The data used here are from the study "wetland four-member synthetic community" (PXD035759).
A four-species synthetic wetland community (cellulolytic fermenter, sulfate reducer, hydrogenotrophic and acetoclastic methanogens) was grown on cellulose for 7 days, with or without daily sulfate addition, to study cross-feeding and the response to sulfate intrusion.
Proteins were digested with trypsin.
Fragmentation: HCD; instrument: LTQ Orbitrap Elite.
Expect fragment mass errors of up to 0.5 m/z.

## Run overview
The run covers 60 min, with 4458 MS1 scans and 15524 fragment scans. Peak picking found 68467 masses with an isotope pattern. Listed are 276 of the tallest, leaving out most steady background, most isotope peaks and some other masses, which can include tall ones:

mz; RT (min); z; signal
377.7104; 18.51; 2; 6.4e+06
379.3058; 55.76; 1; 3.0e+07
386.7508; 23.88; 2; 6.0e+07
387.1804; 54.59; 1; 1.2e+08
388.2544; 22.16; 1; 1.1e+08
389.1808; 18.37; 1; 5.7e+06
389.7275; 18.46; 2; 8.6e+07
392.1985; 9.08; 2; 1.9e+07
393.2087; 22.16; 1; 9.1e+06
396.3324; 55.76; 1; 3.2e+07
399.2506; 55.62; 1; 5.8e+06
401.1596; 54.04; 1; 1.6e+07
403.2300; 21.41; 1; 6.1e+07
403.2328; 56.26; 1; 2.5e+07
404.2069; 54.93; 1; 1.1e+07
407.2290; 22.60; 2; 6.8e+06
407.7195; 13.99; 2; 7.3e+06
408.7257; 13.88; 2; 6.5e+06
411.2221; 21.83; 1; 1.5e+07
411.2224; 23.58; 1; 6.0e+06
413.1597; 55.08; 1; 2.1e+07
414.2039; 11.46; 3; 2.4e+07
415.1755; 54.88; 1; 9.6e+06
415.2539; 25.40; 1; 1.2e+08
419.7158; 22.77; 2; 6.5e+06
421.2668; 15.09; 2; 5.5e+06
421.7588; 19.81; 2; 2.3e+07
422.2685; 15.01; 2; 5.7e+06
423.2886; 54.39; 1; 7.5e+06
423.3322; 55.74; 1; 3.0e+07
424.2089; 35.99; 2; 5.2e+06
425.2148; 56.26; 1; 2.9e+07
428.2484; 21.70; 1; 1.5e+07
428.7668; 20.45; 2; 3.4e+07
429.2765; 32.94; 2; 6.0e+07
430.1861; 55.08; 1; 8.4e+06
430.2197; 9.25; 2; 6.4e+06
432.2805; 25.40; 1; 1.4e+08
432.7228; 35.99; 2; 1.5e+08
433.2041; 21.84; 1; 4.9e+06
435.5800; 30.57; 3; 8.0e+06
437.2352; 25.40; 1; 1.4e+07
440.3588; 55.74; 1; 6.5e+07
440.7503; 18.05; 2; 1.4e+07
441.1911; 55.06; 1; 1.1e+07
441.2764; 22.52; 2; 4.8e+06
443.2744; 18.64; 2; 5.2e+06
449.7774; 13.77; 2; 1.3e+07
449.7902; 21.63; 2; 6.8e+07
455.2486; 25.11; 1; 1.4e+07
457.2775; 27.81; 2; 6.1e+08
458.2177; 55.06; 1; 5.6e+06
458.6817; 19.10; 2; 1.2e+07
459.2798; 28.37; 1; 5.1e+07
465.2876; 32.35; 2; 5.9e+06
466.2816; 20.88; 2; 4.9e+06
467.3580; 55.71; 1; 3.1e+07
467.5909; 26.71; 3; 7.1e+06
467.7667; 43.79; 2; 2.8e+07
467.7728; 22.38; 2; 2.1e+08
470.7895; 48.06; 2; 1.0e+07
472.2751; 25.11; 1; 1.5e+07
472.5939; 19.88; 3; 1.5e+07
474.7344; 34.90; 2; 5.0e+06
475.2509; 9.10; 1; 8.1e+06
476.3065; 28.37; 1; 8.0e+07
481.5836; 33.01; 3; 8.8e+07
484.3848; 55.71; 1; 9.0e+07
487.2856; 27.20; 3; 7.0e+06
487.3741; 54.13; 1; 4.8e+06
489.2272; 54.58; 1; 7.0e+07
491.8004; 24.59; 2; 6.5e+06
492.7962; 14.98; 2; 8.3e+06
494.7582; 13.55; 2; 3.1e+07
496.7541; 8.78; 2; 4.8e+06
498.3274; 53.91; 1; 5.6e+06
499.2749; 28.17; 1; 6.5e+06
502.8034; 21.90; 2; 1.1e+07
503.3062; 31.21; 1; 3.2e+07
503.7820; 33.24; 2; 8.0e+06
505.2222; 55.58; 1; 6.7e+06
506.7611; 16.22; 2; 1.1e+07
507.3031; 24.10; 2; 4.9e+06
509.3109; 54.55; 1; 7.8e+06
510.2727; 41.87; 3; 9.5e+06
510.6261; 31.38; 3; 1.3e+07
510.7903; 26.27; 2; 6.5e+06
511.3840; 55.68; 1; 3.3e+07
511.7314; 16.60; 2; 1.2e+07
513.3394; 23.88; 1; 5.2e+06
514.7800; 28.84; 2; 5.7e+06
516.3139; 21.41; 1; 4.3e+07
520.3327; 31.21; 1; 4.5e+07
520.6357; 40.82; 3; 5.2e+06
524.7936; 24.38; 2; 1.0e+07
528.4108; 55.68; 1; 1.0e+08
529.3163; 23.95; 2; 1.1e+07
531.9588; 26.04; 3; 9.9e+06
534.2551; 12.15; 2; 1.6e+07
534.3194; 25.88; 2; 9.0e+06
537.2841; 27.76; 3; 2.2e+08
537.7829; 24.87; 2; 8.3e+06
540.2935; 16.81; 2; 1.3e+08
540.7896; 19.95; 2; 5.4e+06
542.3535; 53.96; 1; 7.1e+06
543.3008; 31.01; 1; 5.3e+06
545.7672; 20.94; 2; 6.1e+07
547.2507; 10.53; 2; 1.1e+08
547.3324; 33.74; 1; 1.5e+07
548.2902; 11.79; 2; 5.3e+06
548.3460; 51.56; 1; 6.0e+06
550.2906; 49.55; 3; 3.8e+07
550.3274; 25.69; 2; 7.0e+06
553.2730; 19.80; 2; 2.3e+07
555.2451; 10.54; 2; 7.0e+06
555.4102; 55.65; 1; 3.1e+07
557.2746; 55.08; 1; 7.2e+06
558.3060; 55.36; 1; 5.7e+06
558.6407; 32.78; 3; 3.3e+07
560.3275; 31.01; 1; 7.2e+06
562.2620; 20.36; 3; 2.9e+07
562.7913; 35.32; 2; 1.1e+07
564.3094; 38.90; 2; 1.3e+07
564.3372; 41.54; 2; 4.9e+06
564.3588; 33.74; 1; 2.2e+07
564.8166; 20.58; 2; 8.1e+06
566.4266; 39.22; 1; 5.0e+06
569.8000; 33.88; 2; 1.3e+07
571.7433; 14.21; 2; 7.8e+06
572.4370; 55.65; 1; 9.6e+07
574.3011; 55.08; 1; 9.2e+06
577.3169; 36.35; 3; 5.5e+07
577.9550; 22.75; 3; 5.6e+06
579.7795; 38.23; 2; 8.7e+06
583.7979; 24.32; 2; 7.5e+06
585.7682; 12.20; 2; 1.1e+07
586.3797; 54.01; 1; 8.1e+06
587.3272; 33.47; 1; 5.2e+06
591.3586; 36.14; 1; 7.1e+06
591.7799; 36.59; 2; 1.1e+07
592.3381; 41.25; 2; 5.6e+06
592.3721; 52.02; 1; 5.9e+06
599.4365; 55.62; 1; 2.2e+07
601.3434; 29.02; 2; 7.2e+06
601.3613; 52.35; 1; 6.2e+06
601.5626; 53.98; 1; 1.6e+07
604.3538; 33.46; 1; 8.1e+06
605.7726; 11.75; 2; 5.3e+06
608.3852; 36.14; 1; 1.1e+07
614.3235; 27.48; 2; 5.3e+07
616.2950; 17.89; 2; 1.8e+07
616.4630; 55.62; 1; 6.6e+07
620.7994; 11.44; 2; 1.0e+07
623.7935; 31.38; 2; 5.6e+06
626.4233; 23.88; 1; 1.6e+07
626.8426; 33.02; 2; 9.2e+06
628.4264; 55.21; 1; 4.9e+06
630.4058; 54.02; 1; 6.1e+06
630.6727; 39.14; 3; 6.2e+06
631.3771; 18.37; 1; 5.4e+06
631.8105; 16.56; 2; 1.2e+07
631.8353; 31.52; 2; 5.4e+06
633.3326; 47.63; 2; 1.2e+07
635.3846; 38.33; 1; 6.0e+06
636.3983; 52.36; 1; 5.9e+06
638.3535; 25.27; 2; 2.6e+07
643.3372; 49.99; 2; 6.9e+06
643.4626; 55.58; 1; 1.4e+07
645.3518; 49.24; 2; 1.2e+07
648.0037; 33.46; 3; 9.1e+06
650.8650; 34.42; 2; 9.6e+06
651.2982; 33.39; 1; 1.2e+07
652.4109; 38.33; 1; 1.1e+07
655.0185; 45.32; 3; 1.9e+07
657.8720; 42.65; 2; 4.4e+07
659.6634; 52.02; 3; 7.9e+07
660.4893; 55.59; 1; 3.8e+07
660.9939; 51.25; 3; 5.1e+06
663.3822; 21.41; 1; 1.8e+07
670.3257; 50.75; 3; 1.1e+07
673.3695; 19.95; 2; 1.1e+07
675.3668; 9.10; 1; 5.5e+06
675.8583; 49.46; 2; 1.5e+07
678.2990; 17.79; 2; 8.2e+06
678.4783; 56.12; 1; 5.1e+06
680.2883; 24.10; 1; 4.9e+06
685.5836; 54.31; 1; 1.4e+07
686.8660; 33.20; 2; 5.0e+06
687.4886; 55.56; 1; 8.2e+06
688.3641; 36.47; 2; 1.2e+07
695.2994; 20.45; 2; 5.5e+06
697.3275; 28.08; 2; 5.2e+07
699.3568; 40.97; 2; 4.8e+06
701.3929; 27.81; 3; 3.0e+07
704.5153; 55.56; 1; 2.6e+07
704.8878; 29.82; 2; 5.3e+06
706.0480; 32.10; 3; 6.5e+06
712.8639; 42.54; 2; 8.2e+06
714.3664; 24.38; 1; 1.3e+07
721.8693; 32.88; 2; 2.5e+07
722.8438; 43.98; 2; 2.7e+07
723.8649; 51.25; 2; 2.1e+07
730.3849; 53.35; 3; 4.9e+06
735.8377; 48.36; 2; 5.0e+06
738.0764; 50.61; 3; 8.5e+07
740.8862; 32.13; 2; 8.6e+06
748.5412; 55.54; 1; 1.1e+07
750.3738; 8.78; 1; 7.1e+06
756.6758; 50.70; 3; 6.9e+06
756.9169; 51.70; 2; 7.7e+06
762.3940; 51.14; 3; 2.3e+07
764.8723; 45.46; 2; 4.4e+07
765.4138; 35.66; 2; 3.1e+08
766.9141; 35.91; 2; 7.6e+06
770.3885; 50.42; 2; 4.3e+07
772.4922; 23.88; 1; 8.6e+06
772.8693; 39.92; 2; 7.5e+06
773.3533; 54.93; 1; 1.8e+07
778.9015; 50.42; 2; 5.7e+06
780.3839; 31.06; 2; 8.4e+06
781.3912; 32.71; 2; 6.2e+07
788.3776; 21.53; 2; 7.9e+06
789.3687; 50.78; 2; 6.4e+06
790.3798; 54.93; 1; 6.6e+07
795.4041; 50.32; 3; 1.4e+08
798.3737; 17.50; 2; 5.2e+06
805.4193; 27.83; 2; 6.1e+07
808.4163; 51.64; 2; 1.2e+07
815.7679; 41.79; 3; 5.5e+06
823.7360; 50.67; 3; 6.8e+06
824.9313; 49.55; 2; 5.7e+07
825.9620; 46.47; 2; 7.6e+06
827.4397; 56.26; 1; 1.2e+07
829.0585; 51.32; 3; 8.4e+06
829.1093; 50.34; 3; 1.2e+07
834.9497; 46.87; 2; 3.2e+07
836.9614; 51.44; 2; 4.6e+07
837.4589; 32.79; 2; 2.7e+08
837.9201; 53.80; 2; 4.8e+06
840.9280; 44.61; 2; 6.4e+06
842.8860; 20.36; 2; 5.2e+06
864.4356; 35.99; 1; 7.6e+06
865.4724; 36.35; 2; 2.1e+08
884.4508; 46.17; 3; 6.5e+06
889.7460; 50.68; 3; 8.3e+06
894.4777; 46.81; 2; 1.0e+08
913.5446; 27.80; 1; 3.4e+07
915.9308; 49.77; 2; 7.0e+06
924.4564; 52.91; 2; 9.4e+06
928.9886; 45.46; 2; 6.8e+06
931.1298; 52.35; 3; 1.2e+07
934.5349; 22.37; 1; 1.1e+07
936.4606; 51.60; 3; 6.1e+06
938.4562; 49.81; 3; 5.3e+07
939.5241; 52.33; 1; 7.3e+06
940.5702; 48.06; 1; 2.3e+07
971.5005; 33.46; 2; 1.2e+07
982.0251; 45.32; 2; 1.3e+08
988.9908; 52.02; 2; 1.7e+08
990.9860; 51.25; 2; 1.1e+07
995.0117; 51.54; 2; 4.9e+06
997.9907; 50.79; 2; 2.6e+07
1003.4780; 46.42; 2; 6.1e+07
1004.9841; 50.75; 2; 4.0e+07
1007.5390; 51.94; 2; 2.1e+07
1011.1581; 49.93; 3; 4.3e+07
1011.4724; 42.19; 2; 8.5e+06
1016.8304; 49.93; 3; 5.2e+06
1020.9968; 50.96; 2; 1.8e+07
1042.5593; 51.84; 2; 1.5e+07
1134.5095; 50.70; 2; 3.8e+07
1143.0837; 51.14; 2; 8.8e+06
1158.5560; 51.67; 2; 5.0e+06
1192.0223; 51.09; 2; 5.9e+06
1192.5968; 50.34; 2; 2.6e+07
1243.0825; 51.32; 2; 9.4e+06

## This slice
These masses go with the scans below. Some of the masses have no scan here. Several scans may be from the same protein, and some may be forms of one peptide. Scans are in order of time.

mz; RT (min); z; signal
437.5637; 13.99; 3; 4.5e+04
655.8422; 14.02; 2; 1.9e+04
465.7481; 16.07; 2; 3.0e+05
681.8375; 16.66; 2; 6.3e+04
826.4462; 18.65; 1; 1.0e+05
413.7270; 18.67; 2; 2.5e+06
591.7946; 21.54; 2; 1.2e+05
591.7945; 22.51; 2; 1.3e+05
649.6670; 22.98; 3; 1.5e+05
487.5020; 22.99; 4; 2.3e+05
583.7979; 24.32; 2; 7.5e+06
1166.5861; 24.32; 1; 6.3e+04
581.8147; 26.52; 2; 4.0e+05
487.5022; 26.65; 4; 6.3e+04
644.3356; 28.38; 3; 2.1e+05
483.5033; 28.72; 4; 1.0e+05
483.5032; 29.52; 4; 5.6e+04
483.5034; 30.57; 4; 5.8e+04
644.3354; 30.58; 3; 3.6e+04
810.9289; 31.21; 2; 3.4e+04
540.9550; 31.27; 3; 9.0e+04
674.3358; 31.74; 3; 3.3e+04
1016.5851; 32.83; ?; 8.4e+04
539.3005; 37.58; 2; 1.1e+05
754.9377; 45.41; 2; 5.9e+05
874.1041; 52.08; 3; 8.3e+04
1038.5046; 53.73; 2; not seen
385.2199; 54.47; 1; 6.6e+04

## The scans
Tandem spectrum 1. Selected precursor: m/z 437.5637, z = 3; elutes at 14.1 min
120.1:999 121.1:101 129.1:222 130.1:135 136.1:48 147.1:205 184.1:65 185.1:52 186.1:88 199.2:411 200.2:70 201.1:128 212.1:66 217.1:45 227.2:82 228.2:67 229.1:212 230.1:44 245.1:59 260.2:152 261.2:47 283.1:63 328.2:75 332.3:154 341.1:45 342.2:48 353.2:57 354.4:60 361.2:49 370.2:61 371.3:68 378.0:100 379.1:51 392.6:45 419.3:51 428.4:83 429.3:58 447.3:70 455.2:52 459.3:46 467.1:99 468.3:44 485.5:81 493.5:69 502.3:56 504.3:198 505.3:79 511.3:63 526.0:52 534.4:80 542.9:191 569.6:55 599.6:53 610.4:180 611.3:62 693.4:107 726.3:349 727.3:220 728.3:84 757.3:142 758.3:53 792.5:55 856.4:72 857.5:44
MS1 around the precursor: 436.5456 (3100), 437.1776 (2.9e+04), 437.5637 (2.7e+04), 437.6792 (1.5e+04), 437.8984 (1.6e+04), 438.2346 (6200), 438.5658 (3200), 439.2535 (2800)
Explained peaks: 129.1 -> y1-18, 136.1 -> immonium Y, 147.1 -> y1, 199.2 -> a2, 227.2 -> b2, 332.3 -> y3, 447.3 -> y4, 542.9 -> y9^2, 610.4 -> y5, 611.3 -> y5 isotope, 757.3 -> y6, 758.3 -> y6 isotope, 856.4 -> y7, 857.5 -> y7 isotope
Possible peptides:
1. LINNVM(+15.99)YDGKK 0.99
Source protein: Small ribosomal subunit protein uS7 (rpsG, B8I5N6)

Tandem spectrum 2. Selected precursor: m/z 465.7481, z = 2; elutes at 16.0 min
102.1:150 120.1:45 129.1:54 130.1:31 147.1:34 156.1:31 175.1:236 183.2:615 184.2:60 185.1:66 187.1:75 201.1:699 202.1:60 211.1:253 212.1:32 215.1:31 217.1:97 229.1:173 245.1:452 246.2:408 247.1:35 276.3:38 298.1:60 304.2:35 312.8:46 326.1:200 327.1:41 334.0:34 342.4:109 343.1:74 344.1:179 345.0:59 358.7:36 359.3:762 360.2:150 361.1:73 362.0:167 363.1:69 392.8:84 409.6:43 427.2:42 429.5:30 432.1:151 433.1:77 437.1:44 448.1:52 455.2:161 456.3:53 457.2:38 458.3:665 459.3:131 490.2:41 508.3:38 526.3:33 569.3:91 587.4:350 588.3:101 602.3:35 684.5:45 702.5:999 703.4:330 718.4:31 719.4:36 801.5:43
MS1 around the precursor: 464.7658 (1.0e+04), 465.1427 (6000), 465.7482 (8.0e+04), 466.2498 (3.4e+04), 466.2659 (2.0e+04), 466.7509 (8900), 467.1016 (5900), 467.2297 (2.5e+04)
Explained peaks: 102.1 -> a1, 175.1 -> y1, 201.1 -> a2, 211.1 -> b2-18, 229.1 -> b2, 326.1 -> b3-18, 344.1 -> b3, 359.3 -> y3, 360.2 -> y3 isotope, 455.2 -> b4-18, 456.3 -> b4-18 isotope, 458.3 -> y4, 459.3 -> y4 isotope, 569.3 -> y5-18, 587.4 -> y5, 588.3 -> y5 isotope, 684.5 -> y6-18, 702.5 -> y6, 703.4 -> y6 isotope, 801.5 -> y7
Possible peptides:
1. EVDEVIAR 0.99
Source protein: Trigger factor (tig, Q72CE9, Nitratidesulfovibrio vulgaris)

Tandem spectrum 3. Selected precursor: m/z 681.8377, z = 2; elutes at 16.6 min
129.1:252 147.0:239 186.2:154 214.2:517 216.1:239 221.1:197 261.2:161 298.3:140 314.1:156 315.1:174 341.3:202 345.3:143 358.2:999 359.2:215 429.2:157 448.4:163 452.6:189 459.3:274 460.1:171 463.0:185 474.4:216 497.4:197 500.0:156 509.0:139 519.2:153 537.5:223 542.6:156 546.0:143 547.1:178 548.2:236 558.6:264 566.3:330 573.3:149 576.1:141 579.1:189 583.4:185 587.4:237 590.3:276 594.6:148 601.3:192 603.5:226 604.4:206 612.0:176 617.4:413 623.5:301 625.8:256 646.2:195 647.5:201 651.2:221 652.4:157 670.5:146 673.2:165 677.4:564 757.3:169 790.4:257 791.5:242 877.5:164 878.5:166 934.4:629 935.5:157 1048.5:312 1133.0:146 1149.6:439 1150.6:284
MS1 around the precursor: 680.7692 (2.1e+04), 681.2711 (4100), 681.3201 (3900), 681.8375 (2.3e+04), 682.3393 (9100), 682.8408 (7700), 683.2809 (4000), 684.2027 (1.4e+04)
Explained peaks: 129.1 -> y1-18, 147.0 -> y1, 214.2 -> b2, 261.2 -> y2, 315.1 -> b3, 358.2 -> y3, 359.2 -> y3 isotope, 429.2 -> b4, 459.3 -> y4, 566.3 -> y11-18^2, 573.3 -> b6, 590.3 -> y5, 623.5 -> y12-18^2, 677.4 -> y6, 790.4 -> y7, 877.5 -> y8, 934.4 -> y9, 935.5 -> y9 isotope, 1048.5 -> y10, 1149.6 -> y11, 1150.6 -> y11 isotope
Possible peptides:
1. VNTNGSLSMTPNK 0.99
Source protein: HYR domain-containing protein (Ccel_3197, B8I0G1)

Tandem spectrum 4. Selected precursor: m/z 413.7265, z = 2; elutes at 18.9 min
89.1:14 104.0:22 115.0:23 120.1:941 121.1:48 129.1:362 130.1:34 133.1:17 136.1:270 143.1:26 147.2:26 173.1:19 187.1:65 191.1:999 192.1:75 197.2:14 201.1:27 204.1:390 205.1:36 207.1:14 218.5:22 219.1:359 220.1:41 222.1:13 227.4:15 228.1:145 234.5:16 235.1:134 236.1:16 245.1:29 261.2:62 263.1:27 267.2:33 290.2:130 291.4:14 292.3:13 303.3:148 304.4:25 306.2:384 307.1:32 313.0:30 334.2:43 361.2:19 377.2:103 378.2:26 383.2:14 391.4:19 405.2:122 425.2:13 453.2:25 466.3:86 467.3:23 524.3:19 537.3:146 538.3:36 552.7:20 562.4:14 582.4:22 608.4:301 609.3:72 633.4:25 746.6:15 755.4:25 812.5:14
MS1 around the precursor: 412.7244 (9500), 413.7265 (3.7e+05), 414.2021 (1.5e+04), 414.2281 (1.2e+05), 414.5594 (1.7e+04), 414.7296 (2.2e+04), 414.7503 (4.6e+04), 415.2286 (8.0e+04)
Explained peaks: 120.1 -> immonium F, 136.1 -> immonium Y, 187.1 -> y2-17, 191.1 -> a2, 201.1 -> b2-18, 204.1 -> y2, 219.1 -> b2, 290.2 -> b3, 303.3 -> y3, 361.2 -> b4, 466.3 -> y4, 467.3 -> y4 isotope, 524.3 -> b5, 537.3 -> y5, 538.3 -> y5 isotope, 608.4 -> y6, 609.3 -> y6 isotope, 755.4 -> y7
Possible peptides:
1. AFAAYVKG 0.99
Source protein: Hemerythrin-like metal-binding protein (Ccel_0173, B8I4K7)

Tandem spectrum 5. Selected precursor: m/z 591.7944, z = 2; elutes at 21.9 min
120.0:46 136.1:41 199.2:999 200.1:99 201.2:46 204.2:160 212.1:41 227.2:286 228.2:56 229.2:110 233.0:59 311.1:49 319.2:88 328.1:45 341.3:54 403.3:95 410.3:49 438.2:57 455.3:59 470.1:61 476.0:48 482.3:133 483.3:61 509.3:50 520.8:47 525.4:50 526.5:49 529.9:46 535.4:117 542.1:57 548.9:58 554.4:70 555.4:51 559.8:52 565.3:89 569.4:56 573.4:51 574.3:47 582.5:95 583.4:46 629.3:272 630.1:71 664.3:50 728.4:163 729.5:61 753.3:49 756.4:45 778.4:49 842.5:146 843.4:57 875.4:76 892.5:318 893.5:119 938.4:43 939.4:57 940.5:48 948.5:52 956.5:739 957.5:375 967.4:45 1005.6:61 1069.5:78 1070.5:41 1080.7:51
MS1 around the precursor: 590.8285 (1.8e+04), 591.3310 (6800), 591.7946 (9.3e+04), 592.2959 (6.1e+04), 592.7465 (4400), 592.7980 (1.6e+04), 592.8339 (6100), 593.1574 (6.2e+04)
Compared with scan 1, this peptide measures about 128.10 Da lighter. The peaks in common include scan 1's b2. Moved by the same mass: scan 1's y3 to 204.2 (y2 here), y4 to 319.2 (y3 here), y5 to 482.3 (y4 here), y6 to 629.3 (y5 here), y7 to 728.4 (y6 here).
Explained peaks: 136.1 -> immonium Y, 199.2 -> a2, 204.2 -> y2, 227.2 -> b2, 319.2 -> y3, 341.3 -> b3, 455.3 -> b4, 482.3 -> y4, 535.4 -> y9^2, 554.4 -> b5, 629.3 -> y5, 630.1 -> y5 isotope, 728.4 -> y6, 729.5 -> y6 isotope, 842.5 -> y7, 843.4 -> y7 isotope, 938.4 -> y8-18, 939.4 -> y8-17, 956.5 -> y8, 957.5 -> y8 isotope, 1069.5 -> y9, 1070.5 -> y9 isotope
Possible peptides:
1. LINNVM(+15.99)YDGK 0.99
Source protein: Small ribosomal subunit protein uS7 (rpsG, B8I5N6)

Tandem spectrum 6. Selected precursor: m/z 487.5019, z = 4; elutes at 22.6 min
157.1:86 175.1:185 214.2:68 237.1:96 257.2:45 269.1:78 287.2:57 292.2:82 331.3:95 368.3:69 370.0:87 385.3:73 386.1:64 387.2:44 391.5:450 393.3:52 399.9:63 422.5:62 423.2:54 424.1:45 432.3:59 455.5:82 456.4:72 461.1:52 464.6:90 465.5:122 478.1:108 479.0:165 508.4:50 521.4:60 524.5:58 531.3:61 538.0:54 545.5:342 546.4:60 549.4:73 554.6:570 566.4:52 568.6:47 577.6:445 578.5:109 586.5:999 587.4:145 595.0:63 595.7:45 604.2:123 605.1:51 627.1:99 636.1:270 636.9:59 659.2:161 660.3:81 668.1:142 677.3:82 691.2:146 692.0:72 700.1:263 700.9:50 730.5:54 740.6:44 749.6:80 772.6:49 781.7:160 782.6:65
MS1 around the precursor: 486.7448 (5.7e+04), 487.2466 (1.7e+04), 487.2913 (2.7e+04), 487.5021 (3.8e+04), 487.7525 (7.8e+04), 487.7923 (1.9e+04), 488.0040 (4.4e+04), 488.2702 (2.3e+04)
Explained peaks: 157.1 -> b2, 175.1 -> y1, 214.2 -> b3, 331.3 -> y2, 368.3 -> b5-18, 391.5 -> y9^3, 464.6 -> y7^2, 531.3 -> b6-18, 538.0 -> y8^2, 549.4 -> b6, 577.6 -> y9-18^2, 586.5 -> y9^2, 636.1 -> y10^2, 659.2 -> b7-18, 660.3 -> b7-18 isotope, 677.3 -> b7, 700.1 -> y11^2, 781.7 -> y12^2
Possible peptides:
1. VGGATYQVPM(+15.99)EVRPDRR 0.99
Source protein: Small ribosomal subunit protein uS7 (rpsG, B8I5N6)

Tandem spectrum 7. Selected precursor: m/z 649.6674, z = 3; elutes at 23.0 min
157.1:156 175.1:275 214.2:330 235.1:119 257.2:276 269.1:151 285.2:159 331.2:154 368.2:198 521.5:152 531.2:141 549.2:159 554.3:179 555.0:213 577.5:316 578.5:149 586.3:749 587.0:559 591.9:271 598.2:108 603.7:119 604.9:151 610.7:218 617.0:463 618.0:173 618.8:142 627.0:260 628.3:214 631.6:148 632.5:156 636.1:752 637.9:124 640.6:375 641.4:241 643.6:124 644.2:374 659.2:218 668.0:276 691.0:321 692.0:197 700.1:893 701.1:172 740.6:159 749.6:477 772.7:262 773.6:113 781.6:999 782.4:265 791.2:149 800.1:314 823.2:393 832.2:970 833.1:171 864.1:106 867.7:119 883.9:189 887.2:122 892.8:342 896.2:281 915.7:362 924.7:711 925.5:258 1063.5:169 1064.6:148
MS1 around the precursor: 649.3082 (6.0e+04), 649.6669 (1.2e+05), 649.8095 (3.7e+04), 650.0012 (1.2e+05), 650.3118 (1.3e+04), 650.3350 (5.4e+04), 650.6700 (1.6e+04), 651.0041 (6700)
The same neutral mass as scan 6, in a different charge state and at about the same time. Recurring here: scan 6's b3, b6, y1, y2, y9^2, y10^2, y11^2 and y12^2.
Explained peaks: 157.1 -> b2, 175.1 -> y1, 214.2 -> b3, 257.2 -> a4, 285.2 -> b4, 331.2 -> y2, 368.2 -> b5-18, 531.2 -> b6-18, 549.2 -> b6, 586.3 -> y9^2, 591.9 -> b16^3 or y15-18^3, 617.0 -> y16^3, 636.1 -> y10^2, 659.2 -> b7-18, 700.1 -> y11^2, 781.6 -> y12^2, 800.1 -> b15-18^2, 832.2 -> y13^2, 867.7 -> y14^2, 887.2 -> b16^2 or y15-18^2, 896.2 -> y15^2, 924.7 -> y16^2
Possible peptides:
1. VGGATYQVPM(+15.99)EVRPDRR 0.99
Source protein: Small ribosomal subunit protein uS7 (rpsG, B8I5N6)

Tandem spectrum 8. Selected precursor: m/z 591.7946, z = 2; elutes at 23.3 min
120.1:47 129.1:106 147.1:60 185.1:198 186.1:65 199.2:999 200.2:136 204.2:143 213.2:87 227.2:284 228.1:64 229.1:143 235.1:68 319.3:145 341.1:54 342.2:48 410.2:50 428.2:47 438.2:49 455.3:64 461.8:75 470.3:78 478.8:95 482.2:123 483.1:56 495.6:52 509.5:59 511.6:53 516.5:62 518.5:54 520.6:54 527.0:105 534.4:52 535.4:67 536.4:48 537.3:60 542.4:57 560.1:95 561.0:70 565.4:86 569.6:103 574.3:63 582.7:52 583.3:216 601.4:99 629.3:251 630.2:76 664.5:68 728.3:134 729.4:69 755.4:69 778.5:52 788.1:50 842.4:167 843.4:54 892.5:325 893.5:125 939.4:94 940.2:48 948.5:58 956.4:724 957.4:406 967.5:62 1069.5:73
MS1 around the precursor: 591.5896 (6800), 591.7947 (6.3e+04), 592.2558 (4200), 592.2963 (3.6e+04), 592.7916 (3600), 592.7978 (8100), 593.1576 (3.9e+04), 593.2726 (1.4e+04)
Same precursor as scan 5. Shared peaks include scan 5's y3, y4, y5, y6, y7, y8, y9 and y9^2.
Explained peaks: 129.1 -> y1-18, 147.1 -> y1, 199.2 -> a2, 204.2 -> y2, 227.2 -> b2, 319.3 -> y3, 341.1 -> b3, 438.2 -> b4-17, 455.3 -> b4, 478.8 -> y8^2, 482.2 -> y4, 535.4 -> y9^2, 537.3 -> b5-17, 629.3 -> y5, 630.2 -> y5 isotope, 728.3 -> y6, 729.4 -> y6 isotope, 842.4 -> y7, 843.4 -> y7 isotope, 939.4 -> y8-17, 940.2 -> y8-17 isotope, 956.4 -> y8, 957.4 -> y8 isotope, 1069.5 -> y9
Possible peptides:
1. LINNVM(+15.99)YDGK 0.99
Source protein: Small ribosomal subunit protein uS7 (rpsG, B8I5N6)

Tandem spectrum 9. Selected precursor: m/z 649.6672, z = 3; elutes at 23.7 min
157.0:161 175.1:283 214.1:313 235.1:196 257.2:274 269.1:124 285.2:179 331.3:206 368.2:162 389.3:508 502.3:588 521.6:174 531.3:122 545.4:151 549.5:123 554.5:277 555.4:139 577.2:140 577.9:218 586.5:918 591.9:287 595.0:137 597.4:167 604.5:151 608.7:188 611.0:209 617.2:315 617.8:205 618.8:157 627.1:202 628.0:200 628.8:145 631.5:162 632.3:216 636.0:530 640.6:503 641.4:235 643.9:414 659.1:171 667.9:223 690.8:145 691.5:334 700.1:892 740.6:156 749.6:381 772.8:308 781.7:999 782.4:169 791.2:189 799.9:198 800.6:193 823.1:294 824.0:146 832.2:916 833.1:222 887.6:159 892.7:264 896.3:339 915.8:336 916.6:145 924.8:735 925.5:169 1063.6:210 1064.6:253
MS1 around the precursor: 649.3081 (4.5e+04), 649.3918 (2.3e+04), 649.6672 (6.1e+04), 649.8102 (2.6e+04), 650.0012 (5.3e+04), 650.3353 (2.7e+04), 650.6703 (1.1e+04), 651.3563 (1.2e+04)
The same precursor as scan 7. Recurring here: that scan's y2, y9^2, y10^2, y11^2, y12^2, y13^2, y15^2 and y16^2.
Explained peaks: 157.0 -> b2, 175.1 -> y1, 214.1 -> b3, 257.2 -> a4, 285.2 -> b4, 331.3 -> y2, 368.2 -> b5-18, 531.3 -> b6-18, 586.5 -> y9^2, 591.9 -> b16^3 or y15-18^3, 636.0 -> y10^2, 643.9 -> parent-18^3, 700.1 -> y11^2, 781.7 -> y12^2, 799.9 -> b15-18^2, 832.2 -> y13^2, 896.3 -> y15^2, 924.8 -> y16^2
Possible peptides:
1. VGGATYQVPM(+15.99)EVRPDRR 0.99
Source protein: Small ribosomal subunit protein uS7 (rpsG, B8I5N6)

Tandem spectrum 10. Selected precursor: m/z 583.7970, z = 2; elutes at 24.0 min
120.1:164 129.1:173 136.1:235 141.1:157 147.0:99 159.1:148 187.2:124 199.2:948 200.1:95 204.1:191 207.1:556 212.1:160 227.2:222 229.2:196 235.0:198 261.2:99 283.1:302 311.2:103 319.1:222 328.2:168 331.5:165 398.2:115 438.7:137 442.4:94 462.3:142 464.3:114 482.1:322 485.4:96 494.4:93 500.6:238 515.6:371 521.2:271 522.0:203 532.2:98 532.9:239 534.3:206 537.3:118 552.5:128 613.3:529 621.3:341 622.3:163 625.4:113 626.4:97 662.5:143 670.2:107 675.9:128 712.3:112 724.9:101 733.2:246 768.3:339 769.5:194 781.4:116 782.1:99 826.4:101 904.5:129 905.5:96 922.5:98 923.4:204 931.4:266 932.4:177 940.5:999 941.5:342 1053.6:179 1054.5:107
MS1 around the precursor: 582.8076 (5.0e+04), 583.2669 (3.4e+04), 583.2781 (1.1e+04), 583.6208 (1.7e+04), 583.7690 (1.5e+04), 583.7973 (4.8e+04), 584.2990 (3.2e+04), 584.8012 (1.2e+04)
Against scan 5, the neutral mass is about 15.99 Da lighter. Shared peaks include that scan's b2, y2, y3 and y4. Shifted by that mass: scan 5's y5 to 613.3, y6 to 712.3, y7 to 826.4, y8 to 940.5, y9 to 1053.6.
Explained peaks: 129.1 -> y1-18, 136.1 -> immonium Y, 147.0 -> y1, 199.2 -> a2, 204.1 -> y2, 227.2 -> b2, 319.1 -> y3, 482.1 -> y4, 537.3 -> b5-17, 613.3 -> y5, 712.3 -> y6, 826.4 -> y7, 923.4 -> y8-17, 940.5 -> y8, 941.5 -> y8 isotope, 1053.6 -> y9, 1054.5 -> y9 isotope
Possible peptides:
1. LINNVMYDGK 0.99
Source protein: Small ribosomal subunit protein uS7 (rpsG, B8I5N6)

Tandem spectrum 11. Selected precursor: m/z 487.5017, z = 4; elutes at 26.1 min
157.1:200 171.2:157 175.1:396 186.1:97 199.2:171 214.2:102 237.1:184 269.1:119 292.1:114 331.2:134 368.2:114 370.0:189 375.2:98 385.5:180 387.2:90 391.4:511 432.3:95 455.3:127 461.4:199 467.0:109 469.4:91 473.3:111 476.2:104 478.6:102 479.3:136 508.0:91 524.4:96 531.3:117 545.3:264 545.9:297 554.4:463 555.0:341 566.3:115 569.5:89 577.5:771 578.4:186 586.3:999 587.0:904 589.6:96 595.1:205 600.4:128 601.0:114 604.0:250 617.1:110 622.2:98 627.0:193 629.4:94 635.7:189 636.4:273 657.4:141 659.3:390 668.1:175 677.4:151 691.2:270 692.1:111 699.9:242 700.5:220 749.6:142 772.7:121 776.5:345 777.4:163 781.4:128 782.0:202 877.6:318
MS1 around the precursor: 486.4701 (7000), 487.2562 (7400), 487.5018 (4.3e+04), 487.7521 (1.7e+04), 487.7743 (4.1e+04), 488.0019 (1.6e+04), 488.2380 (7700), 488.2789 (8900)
The same precursor as scan 6, but 4 min later. Shared peaks include scan 6's b3, b7, y1, y2, y9^2, y9^3 and y11^2.
Explained peaks: 157.1 -> b2 or y1-18, 175.1 -> y1, 186.1 -> a3, 214.2 -> b3, 331.2 -> y2, 391.4 -> y9^3, 531.3 -> b6-18, 555.0 -> y13^3, 586.3 -> y9^2, 659.3 -> b7-18, 677.4 -> b7, 699.9 -> y11^2, 776.5 -> b8, 777.4 -> b8 isotope, 781.4 -> y12^2 or y6-17
Possible peptides:
1. VGGATYQVPM(+15.99)EVRPDRR 0.99
Source protein: Small ribosomal subunit protein uS7 (rpsG, B8I5N6)

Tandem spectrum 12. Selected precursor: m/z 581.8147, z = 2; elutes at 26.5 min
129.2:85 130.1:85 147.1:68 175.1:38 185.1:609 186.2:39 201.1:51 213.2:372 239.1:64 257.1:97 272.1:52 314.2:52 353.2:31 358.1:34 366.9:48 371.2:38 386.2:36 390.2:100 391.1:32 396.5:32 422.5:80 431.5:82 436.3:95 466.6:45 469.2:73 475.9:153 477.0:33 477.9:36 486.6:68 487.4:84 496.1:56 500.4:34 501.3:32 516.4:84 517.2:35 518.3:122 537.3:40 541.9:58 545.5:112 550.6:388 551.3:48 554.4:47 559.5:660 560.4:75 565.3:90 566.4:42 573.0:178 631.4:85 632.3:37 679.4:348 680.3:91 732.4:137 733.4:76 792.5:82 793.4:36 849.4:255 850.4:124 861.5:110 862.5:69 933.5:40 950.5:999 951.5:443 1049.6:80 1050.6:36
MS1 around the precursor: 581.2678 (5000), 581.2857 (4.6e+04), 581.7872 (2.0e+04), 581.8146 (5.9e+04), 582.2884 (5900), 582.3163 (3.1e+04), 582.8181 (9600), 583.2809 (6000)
Explained peaks: 175.1 -> y1, 185.1 -> a2, 213.2 -> b2, 272.1 -> y2-17, 314.2 -> b3, 353.2 -> b4-18, 371.2 -> b4, 436.3 -> y3, 475.9 -> y8^2, 516.4 -> y9-18^2, 565.3 -> y4, 566.4 -> y4 isotope, 573.0 -> parent-18^2, 679.4 -> y5, 680.3 -> y5 isotope, 792.5 -> y6, 793.4 -> y6 isotope, 849.4 -> y7, 850.4 -> y7 isotope, 933.5 -> y8-17, 950.5 -> y8, 951.5 -> y8 isotope, 1049.6 -> y9, 1050.6 -> y9 isotope
Possible peptides:
1. IVTGINEFNR 0.99
Source protein: DNA repair protein RadA (Ccel_0336, B8I5Q5)

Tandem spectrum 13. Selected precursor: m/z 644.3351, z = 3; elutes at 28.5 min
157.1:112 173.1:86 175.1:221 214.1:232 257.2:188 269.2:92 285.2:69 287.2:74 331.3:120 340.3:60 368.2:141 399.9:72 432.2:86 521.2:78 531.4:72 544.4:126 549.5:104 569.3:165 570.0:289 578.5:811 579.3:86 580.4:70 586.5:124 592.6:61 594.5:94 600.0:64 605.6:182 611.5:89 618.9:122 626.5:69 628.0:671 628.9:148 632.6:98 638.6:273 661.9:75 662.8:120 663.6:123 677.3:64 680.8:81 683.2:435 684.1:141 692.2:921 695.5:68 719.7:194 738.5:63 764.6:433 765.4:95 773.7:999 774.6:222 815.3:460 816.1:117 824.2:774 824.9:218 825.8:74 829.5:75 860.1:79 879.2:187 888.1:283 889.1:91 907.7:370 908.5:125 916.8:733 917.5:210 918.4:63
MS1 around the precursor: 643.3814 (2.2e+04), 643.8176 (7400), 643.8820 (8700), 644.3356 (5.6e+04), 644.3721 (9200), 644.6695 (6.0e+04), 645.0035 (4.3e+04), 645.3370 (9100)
Compared with scan 11, this peptide measures about 15.99 Da lighter. The peaks in common include that scan's b3, b7, y1 and y2. Shifted by that mass, divided by the ion's charge: that scan's y9^2 to 578.5, y11^2 to 692.2.
Explained peaks: 157.1 -> b2, 175.1 -> y1, 214.1 -> b3, 285.2 -> b4, 331.3 -> y2, 368.2 -> b5-18, 399.9 -> y6^2, 531.4 -> b6-18, 578.5 -> y9^2, 586.5 -> b16^3 or y15-18^3, 592.6 -> y15^3, 611.5 -> y16^3, 628.0 -> y10^2, 638.6 -> parent-18^3, 677.3 -> b7, 692.2 -> y11^2, 764.6 -> y12-18^2, 773.7 -> y12^2, 824.2 -> y13^2, 879.2 -> b16^2 or y15-18^2, 888.1 -> y15^2, 916.8 -> y16^2
Possible peptides:
1. VGGATYQVPMEVRPDRR 0.99
Source protein: Small ribosomal subunit protein uS7 (rpsG, B8I5N6)

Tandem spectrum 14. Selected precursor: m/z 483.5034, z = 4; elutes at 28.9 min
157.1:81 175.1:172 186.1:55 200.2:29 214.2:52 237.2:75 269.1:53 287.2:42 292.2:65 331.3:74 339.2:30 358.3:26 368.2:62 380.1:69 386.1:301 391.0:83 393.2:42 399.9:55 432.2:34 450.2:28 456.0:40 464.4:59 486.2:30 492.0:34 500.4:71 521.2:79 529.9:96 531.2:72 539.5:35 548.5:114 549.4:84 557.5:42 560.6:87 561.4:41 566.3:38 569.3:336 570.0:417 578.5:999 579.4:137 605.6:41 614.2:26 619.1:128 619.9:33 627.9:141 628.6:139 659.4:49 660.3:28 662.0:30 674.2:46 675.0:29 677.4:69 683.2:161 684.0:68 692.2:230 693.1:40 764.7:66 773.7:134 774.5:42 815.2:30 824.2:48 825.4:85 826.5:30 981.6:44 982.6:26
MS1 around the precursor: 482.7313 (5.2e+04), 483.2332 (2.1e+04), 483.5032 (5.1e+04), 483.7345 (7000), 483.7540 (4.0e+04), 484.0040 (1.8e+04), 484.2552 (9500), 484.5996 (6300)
Same neutral mass as scan 13, in a different charge state and at about the same time. The peaks in common include scan 13's b3, b7, y1, y2, y9^2, y10^2, y11^2 and y12^2.
Explained peaks: 157.1 -> b2, 175.1 -> y1, 186.1 -> a3, 214.2 -> b3, 331.3 -> y2, 368.2 -> b5-18, 386.1 -> y9^3 or b5, 529.9 -> y8^2, 569.3 -> y9-18^2, 578.5 -> y9^2, 619.1 -> y10-18^2, 627.9 -> y10^2, 659.4 -> b7-18, 677.4 -> b7, 692.2 -> y11^2, 773.7 -> y12^2
Possible peptides:
1. VGGATYQVPMEVRPDRR 0.99
Source protein: Small ribosomal subunit protein uS7 (rpsG, B8I5N6)

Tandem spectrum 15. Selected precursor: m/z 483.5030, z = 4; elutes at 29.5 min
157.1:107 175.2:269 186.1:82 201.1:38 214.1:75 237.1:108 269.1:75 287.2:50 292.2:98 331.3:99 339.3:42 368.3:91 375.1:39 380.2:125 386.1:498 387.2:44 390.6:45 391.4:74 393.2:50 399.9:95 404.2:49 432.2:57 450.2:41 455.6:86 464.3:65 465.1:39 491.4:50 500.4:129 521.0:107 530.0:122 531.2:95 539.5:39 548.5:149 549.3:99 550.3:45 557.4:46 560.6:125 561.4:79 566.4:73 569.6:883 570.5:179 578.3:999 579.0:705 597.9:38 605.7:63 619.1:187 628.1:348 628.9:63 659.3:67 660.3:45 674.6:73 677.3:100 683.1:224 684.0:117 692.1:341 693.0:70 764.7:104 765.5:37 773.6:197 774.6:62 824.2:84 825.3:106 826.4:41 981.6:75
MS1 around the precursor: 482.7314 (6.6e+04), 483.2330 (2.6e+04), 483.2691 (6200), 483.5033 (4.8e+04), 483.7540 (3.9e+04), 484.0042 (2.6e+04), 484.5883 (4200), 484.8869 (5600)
Same neutral mass as scan 13, at another charge. Recurring here: that scan's y1, y2, y6^2, y9^2, y10^2, y11^2, y12^2 and y13^2.
Explained peaks: 157.1 -> b2, 175.2 -> y1, 186.1 -> a3, 214.1 -> b3, 331.3 -> y2, 368.3 -> b5-18, 386.1 -> y9^3 or b5, 399.9 -> y6^2, 464.3 -> y7^2, 521.0 -> y8-18^2, 530.0 -> y8^2, 569.6 -> y9-18^2, 578.3 -> y9^2, 619.1 -> y10-18^2, 628.1 -> y10^2, 659.3 -> b7-18, 677.3 -> b7, 683.1 -> y11-18^2, 692.1 -> y11^2, 773.6 -> y12^2, 824.2 -> y13^2
Possible peptides:
1. VGGATYQVPMEVRPDRR 0.99
Source protein: Small ribosomal subunit protein uS7 (rpsG, B8I5N6)

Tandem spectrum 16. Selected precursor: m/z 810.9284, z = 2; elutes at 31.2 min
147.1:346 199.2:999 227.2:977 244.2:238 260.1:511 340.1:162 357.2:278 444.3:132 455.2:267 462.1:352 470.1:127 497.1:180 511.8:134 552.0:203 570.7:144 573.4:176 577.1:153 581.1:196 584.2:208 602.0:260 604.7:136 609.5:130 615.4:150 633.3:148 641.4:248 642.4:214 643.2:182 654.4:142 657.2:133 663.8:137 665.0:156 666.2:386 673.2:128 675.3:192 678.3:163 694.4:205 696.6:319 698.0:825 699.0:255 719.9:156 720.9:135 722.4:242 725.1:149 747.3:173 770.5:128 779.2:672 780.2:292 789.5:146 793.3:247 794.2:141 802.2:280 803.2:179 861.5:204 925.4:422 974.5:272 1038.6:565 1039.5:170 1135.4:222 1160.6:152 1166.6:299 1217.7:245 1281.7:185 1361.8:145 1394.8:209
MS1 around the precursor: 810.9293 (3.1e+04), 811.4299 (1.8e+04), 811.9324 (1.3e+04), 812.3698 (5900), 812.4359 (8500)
Explained peaks: 147.1 -> y1, 199.2 -> a2, 227.2 -> b2, 260.1 -> y2, 340.1 -> b3, 357.2 -> y3-18, 444.3 -> y4-18, 455.2 -> b4, 462.1 -> y4, 577.1 -> y5, 641.4 -> y11^2, 696.6 -> b6, 698.0 -> y12^2, 793.3 -> y7-18 or b7-17, 802.2 -> parent-18^2, 925.4 -> y8, 1038.6 -> y9, 1039.5 -> y9 isotope, 1166.6 -> y10, 1281.7 -> y11, 1361.8 -> b12, 1394.8 -> y12
Possible peptides:
1. LILDKLNSM(+15.99)DSDIK 0.99
Source protein: Ribose ABC transporter permease component (Ccel_0821, B8I8G6)

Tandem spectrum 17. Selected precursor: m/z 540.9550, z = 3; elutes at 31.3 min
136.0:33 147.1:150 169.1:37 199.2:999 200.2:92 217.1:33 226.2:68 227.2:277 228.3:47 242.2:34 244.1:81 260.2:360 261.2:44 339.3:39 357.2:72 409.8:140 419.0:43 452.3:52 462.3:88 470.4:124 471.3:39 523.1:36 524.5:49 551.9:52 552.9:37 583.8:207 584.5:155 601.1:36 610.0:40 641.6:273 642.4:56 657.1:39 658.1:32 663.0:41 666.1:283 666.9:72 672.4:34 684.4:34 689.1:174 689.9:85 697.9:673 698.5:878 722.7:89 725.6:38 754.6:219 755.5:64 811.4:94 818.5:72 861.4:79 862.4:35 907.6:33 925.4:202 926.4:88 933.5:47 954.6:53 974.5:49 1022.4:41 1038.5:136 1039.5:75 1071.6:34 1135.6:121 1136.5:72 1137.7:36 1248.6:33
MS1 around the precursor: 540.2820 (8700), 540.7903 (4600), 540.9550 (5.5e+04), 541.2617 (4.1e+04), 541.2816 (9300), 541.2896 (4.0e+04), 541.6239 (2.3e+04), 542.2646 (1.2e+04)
Same neutral mass as scan 16, in a different charge state and at about the same time. The peaks in common include scan 16's b2, y1, y2, y4, y8, y9, y11^2 and y12^2.
Explained peaks: 147.1 -> y1, 199.2 -> a2, 227.2 -> b2, 242.2 -> y2-18, 260.2 -> y2, 357.2 -> y3-18, 462.3 -> y4, 523.1 -> b9^2, 583.8 -> y10^2, 641.6 -> y11^2, 672.4 -> b12-18^2, 697.9 -> y12^2, 754.6 -> y13^2, 811.4 -> y7, 925.4 -> y8, 926.4 -> y8 isotope, 1038.5 -> y9, 1039.5 -> y9 isotope
Possible peptides:
1. LILDKLNSM(+15.99)DSDIK 0.99
Source protein: Ribose ABC transporter permease component (Ccel_0821, B8I8G6)

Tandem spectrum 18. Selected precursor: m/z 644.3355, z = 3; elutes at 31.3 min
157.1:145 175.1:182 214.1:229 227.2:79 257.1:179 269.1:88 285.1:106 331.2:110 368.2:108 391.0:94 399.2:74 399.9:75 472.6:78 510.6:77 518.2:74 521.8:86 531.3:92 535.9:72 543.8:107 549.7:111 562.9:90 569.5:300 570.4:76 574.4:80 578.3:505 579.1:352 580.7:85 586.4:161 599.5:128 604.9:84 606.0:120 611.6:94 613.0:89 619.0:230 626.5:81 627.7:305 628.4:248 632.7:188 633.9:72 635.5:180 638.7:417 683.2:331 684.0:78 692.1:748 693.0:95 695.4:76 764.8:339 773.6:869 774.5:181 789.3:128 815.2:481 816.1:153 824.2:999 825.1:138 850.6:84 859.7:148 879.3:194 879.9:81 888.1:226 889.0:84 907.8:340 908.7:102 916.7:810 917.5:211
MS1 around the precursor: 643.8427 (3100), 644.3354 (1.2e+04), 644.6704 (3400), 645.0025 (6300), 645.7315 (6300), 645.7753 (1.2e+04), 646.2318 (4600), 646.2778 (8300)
Same neutral mass as scan 14, at another charge, but 2 min later. Shared peaks include scan 14's b2, b3, y1, y2, y9^2, y10^2, y11^2 and y12^2.
Explained peaks: 157.1 -> b2, 175.1 -> y1, 214.1 -> b3, 285.1 -> b4, 331.2 -> y2, 368.2 -> b5-18, 399.9 -> y6^2, 531.3 -> b6-18, 578.3 -> y9^2, 611.6 -> y16^3, 627.7 -> y10^2, 638.7 -> parent-18^3, 692.1 -> y11^2, 773.6 -> y12^2, 824.2 -> y13^2, 859.7 -> y14^2, 879.3 -> b16^2 or y15-18^2, 888.1 -> y15^2, 916.7 -> y16^2
Possible peptides:
1. VGGATYQVPMEVRPDRR 0.99
Source protein: Small ribosomal subunit protein uS7 (rpsG, B8I5N6)

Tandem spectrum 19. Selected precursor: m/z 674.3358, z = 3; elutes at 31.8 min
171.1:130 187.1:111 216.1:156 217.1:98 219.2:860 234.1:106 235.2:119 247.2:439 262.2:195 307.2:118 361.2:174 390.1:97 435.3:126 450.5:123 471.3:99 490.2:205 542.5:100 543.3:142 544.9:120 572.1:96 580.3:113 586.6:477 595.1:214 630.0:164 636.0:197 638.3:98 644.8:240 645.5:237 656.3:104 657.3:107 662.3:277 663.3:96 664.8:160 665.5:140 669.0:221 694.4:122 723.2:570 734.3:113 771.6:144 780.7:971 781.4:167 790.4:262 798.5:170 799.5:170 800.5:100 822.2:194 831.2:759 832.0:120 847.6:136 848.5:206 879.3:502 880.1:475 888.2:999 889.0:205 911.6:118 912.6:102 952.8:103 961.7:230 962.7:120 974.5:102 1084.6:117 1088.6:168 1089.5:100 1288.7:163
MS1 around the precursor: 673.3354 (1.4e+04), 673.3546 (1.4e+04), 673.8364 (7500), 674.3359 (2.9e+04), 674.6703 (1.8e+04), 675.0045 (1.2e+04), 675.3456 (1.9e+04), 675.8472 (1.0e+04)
Explained peaks: 219.2 -> a2, 247.2 -> b2, 262.2 -> y2, 361.2 -> b3, 490.2 -> y4, 544.9 -> y10^2, 644.8 -> y12^2, 662.3 -> y6, 663.3 -> y6 isotope, 694.4 -> y13^2, 723.2 -> y14^2, 771.6 -> y15-18^2, 780.7 -> y15^2, 790.4 -> y7, 831.2 -> y16^2, 888.2 -> y17^2, 961.7 -> y18^2, 974.5 -> y9, 1088.6 -> y10, 1089.5 -> y10 isotope, 1288.7 -> y12
Possible peptides:
1. VFNTDGVSINALKGDNNDK 0.99
Source protein: HYR domain-containing protein (Ccel_3197, B8I0G1)

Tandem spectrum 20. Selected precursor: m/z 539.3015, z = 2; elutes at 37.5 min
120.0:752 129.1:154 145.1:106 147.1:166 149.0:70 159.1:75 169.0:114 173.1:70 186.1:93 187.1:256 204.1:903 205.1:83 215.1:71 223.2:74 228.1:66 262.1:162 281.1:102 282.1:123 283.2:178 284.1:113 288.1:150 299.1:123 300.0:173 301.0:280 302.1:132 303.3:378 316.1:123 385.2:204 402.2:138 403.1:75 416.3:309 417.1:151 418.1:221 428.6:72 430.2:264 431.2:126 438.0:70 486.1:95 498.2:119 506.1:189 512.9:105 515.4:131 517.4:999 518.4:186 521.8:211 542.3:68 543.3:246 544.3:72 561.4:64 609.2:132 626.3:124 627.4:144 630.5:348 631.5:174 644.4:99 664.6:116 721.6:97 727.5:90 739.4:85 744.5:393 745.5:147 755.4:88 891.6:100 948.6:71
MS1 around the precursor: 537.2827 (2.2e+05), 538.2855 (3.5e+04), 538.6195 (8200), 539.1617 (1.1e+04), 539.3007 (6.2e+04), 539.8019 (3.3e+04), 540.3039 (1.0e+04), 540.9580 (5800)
Explained peaks: 120.0 -> immonium F, 129.1 -> y1-18, 147.1 -> y1, 159.1 -> a2, 169.0 -> b2-18, 186.1 -> y2-18, 187.1 -> b2, 204.1 -> y2, 303.3 -> y3, 316.1 -> b3-18 or y6^2, 416.3 -> y4, 430.2 -> b4-18, 517.4 -> y5, 518.4 -> y5 isotope, 543.3 -> b5-18, 561.4 -> b5, 630.5 -> y6, 631.5 -> y6 isotope, 644.4 -> b6-18, 727.5 -> y7-17, 744.5 -> y7, 745.5 -> y7 isotope, 891.6 -> y8, 948.6 -> y9
Possible peptides:
1. EGFNITLVGK 0.99
Source protein: Phosphate acyltransferase (plsX, B8I7Q4)

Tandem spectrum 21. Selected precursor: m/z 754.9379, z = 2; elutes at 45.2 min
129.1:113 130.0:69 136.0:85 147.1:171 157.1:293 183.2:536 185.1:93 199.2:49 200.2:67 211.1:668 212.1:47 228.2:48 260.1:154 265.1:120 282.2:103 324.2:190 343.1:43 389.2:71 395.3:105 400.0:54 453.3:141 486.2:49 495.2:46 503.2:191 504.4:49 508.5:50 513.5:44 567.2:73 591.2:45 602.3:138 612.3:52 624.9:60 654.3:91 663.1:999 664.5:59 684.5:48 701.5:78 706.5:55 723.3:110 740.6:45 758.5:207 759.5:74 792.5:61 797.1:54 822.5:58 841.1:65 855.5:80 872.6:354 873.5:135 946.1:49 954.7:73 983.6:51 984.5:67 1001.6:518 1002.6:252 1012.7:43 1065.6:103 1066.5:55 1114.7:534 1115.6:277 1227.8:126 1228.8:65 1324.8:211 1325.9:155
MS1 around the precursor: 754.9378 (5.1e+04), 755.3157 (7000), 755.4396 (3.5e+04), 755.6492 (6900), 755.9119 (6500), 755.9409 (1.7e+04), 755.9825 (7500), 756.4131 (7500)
Explained peaks: 129.1 -> y1-18, 147.1 -> y1, 157.1 -> a2, 185.1 -> b2, 260.1 -> y2, 265.1 -> b3-17, 282.2 -> b3, 389.2 -> y3, 395.3 -> b4, 503.2 -> y4, 504.4 -> y4 isotope, 508.5 -> b5, 602.3 -> y5, 663.1 -> y12^2, 684.5 -> y6-17, 701.5 -> y6, 740.6 -> y7-18, 758.5 -> y7, 759.5 -> y7 isotope, 855.5 -> y8-17, 872.6 -> y8, 873.5 -> y8 isotope, 983.6 -> y9-18, 984.5 -> y9-17, 1001.6 -> y9, 1002.6 -> y9 isotope, 1114.7 -> y10, 1115.6 -> y10 isotope, 1227.8 -> y11, 1228.8 -> y11 isotope, 1324.8 -> y12, 1325.9 -> y12 isotope
Possible peptides:
1. AIPLIENGVVNEIK 0.99
Source protein: Phosphate acyltransferase (plsX, B8I7Q4)

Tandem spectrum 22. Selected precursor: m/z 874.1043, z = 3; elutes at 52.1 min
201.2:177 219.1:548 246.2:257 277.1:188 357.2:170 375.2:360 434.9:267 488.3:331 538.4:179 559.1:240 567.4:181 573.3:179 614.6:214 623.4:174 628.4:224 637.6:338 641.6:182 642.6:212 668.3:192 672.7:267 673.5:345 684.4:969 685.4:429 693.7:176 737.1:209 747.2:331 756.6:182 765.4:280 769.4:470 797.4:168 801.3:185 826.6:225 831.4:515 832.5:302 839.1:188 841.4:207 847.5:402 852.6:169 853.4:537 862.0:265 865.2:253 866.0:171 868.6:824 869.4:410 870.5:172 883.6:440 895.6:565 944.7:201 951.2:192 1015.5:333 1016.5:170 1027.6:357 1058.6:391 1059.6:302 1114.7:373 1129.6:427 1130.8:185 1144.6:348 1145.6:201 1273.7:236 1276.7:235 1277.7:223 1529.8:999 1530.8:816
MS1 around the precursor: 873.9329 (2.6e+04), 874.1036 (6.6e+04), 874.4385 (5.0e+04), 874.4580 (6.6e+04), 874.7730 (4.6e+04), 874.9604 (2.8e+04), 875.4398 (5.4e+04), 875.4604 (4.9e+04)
Explained peaks: 246.2 -> y2, 357.2 -> y3-18, 375.2 -> y3, 434.9 -> b8^2, 488.3 -> y4, 623.4 -> b6-17, 628.4 -> b11-18^2, 637.6 -> b11^2, 672.7 -> b12^2, 684.4 -> y6, 685.4 -> y6 isotope, 769.4 -> b7, 831.4 -> y7, 832.5 -> y7 isotope, 839.1 -> b15^2, 895.6 -> b16^2, 944.7 -> y8, 1015.5 -> b9, 1016.5 -> b9 isotope, 1058.6 -> y9, 1059.6 -> y9 isotope, 1114.7 -> b20-18^2, 1129.6 -> y10, 1130.8 -> y10 isotope, 1144.6 -> b10, 1145.6 -> b10 isotope, 1273.7 -> b11, 1276.7 -> y11, 1277.7 -> y11 isotope
Possible peptides:
1. TGRDPLEVFEEAM(+15.99)ANIM(+15.99)PVLEVK 0.99
Source protein: Small ribosomal subunit protein uS7 (rpsG, B8I5N6)

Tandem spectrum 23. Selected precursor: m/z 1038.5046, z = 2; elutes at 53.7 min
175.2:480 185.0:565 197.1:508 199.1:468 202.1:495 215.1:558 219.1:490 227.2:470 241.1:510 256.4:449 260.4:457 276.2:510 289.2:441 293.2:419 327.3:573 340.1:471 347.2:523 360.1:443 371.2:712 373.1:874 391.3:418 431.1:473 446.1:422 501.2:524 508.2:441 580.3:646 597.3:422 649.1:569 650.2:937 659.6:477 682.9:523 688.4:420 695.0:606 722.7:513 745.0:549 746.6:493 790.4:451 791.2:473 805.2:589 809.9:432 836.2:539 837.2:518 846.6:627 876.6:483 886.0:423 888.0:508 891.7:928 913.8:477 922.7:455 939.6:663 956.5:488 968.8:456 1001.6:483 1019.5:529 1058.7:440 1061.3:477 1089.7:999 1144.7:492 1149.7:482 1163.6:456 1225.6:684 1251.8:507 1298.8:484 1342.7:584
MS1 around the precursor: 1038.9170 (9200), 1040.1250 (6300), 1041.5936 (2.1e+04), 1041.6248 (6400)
Explained peaks: no assignments
Possible peptides: unassigned

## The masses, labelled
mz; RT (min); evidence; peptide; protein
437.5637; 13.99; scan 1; LINNVM(+15.99)YDGKK; rpsG
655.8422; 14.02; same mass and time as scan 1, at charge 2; LINNVM(+15.99)YDGKK; rpsG
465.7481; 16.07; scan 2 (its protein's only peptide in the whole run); EVDEVIAR; tig (rests on one peptide)
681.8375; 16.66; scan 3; VNTNGSLSMTPNK; HYR domain-containing protein (B8I0G1)
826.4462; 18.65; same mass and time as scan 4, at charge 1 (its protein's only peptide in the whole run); AFAAYVKG; Hemerythrin-like metal-binding protein (B8I4K7) (rests on one peptide)
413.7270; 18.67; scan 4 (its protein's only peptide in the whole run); AFAAYVKG; Hemerythrin-like metal-binding protein (B8I4K7) (rests on one peptide)
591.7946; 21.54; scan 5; LINNVM(+15.99)YDGK; rpsG
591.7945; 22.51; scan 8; LINNVM(+15.99)YDGK; rpsG
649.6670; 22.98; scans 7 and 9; VGGATYQVPM(+15.99)EVRPDRR; rpsG
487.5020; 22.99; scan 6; VGGATYQVPM(+15.99)EVRPDRR; rpsG
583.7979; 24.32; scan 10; LINNVMYDGK; rpsG
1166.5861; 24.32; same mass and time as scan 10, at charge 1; LINNVMYDGK; rpsG
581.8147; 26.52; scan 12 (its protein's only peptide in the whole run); IVTGINEFNR; DNA repair protein RadA (B8I5Q5) (rests on one peptide)
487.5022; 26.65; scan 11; VGGATYQVPM(+15.99)EVRPDRR; rpsG
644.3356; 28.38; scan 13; VGGATYQVPMEVRPDRR; rpsG
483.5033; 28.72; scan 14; VGGATYQVPMEVRPDRR; rpsG
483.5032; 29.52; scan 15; VGGATYQVPMEVRPDRR; rpsG
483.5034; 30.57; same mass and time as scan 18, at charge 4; VGGATYQVPMEVRPDRR; rpsG
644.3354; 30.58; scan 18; VGGATYQVPMEVRPDRR; rpsG
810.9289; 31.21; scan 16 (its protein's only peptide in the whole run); LILDKLNSM(+15.99)DSDIK; Ribose ABC transporter permease component (B8I8G6) (rests on one peptide)
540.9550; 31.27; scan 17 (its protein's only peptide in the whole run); LILDKLNSM(+15.99)DSDIK; Ribose ABC transporter permease component (B8I8G6) (rests on one peptide)
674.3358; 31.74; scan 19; VFNTDGVSINALKGDNNDK; HYR domain-containing protein (B8I0G1)
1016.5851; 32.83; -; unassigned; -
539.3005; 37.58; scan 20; EGFNITLVGK; plsX
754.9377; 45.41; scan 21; AIPLIENGVVNEIK; plsX
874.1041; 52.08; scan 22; TGRDPLEVFEEAM(+15.99)ANIM(+15.99)PVLEVK; rpsG
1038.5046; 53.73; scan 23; unassigned; -
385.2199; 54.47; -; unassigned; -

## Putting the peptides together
- Scans 1, 5, 6, 7, 8, 9, 10, 11, 13, 14, 15, 18 and 22: 4 peptides of Small ribosomal subunit protein uS7 (rpsG, B8I5N6). These scans cover residues 26-36, 54-76 and 80-96 of its 156 residues.
- Scans 3 and 19: 2 peptides of HYR domain-containing protein (Ccel_3197, B8I0G1). These scans cover residues 140-158 and 399-411 of its 438 residues.
- Scans 20 and 21: 2 peptides of Phosphate acyltransferase (plsX, B8I7Q4). These scans cover residues 30-39 and 313-326 of its 342 residues.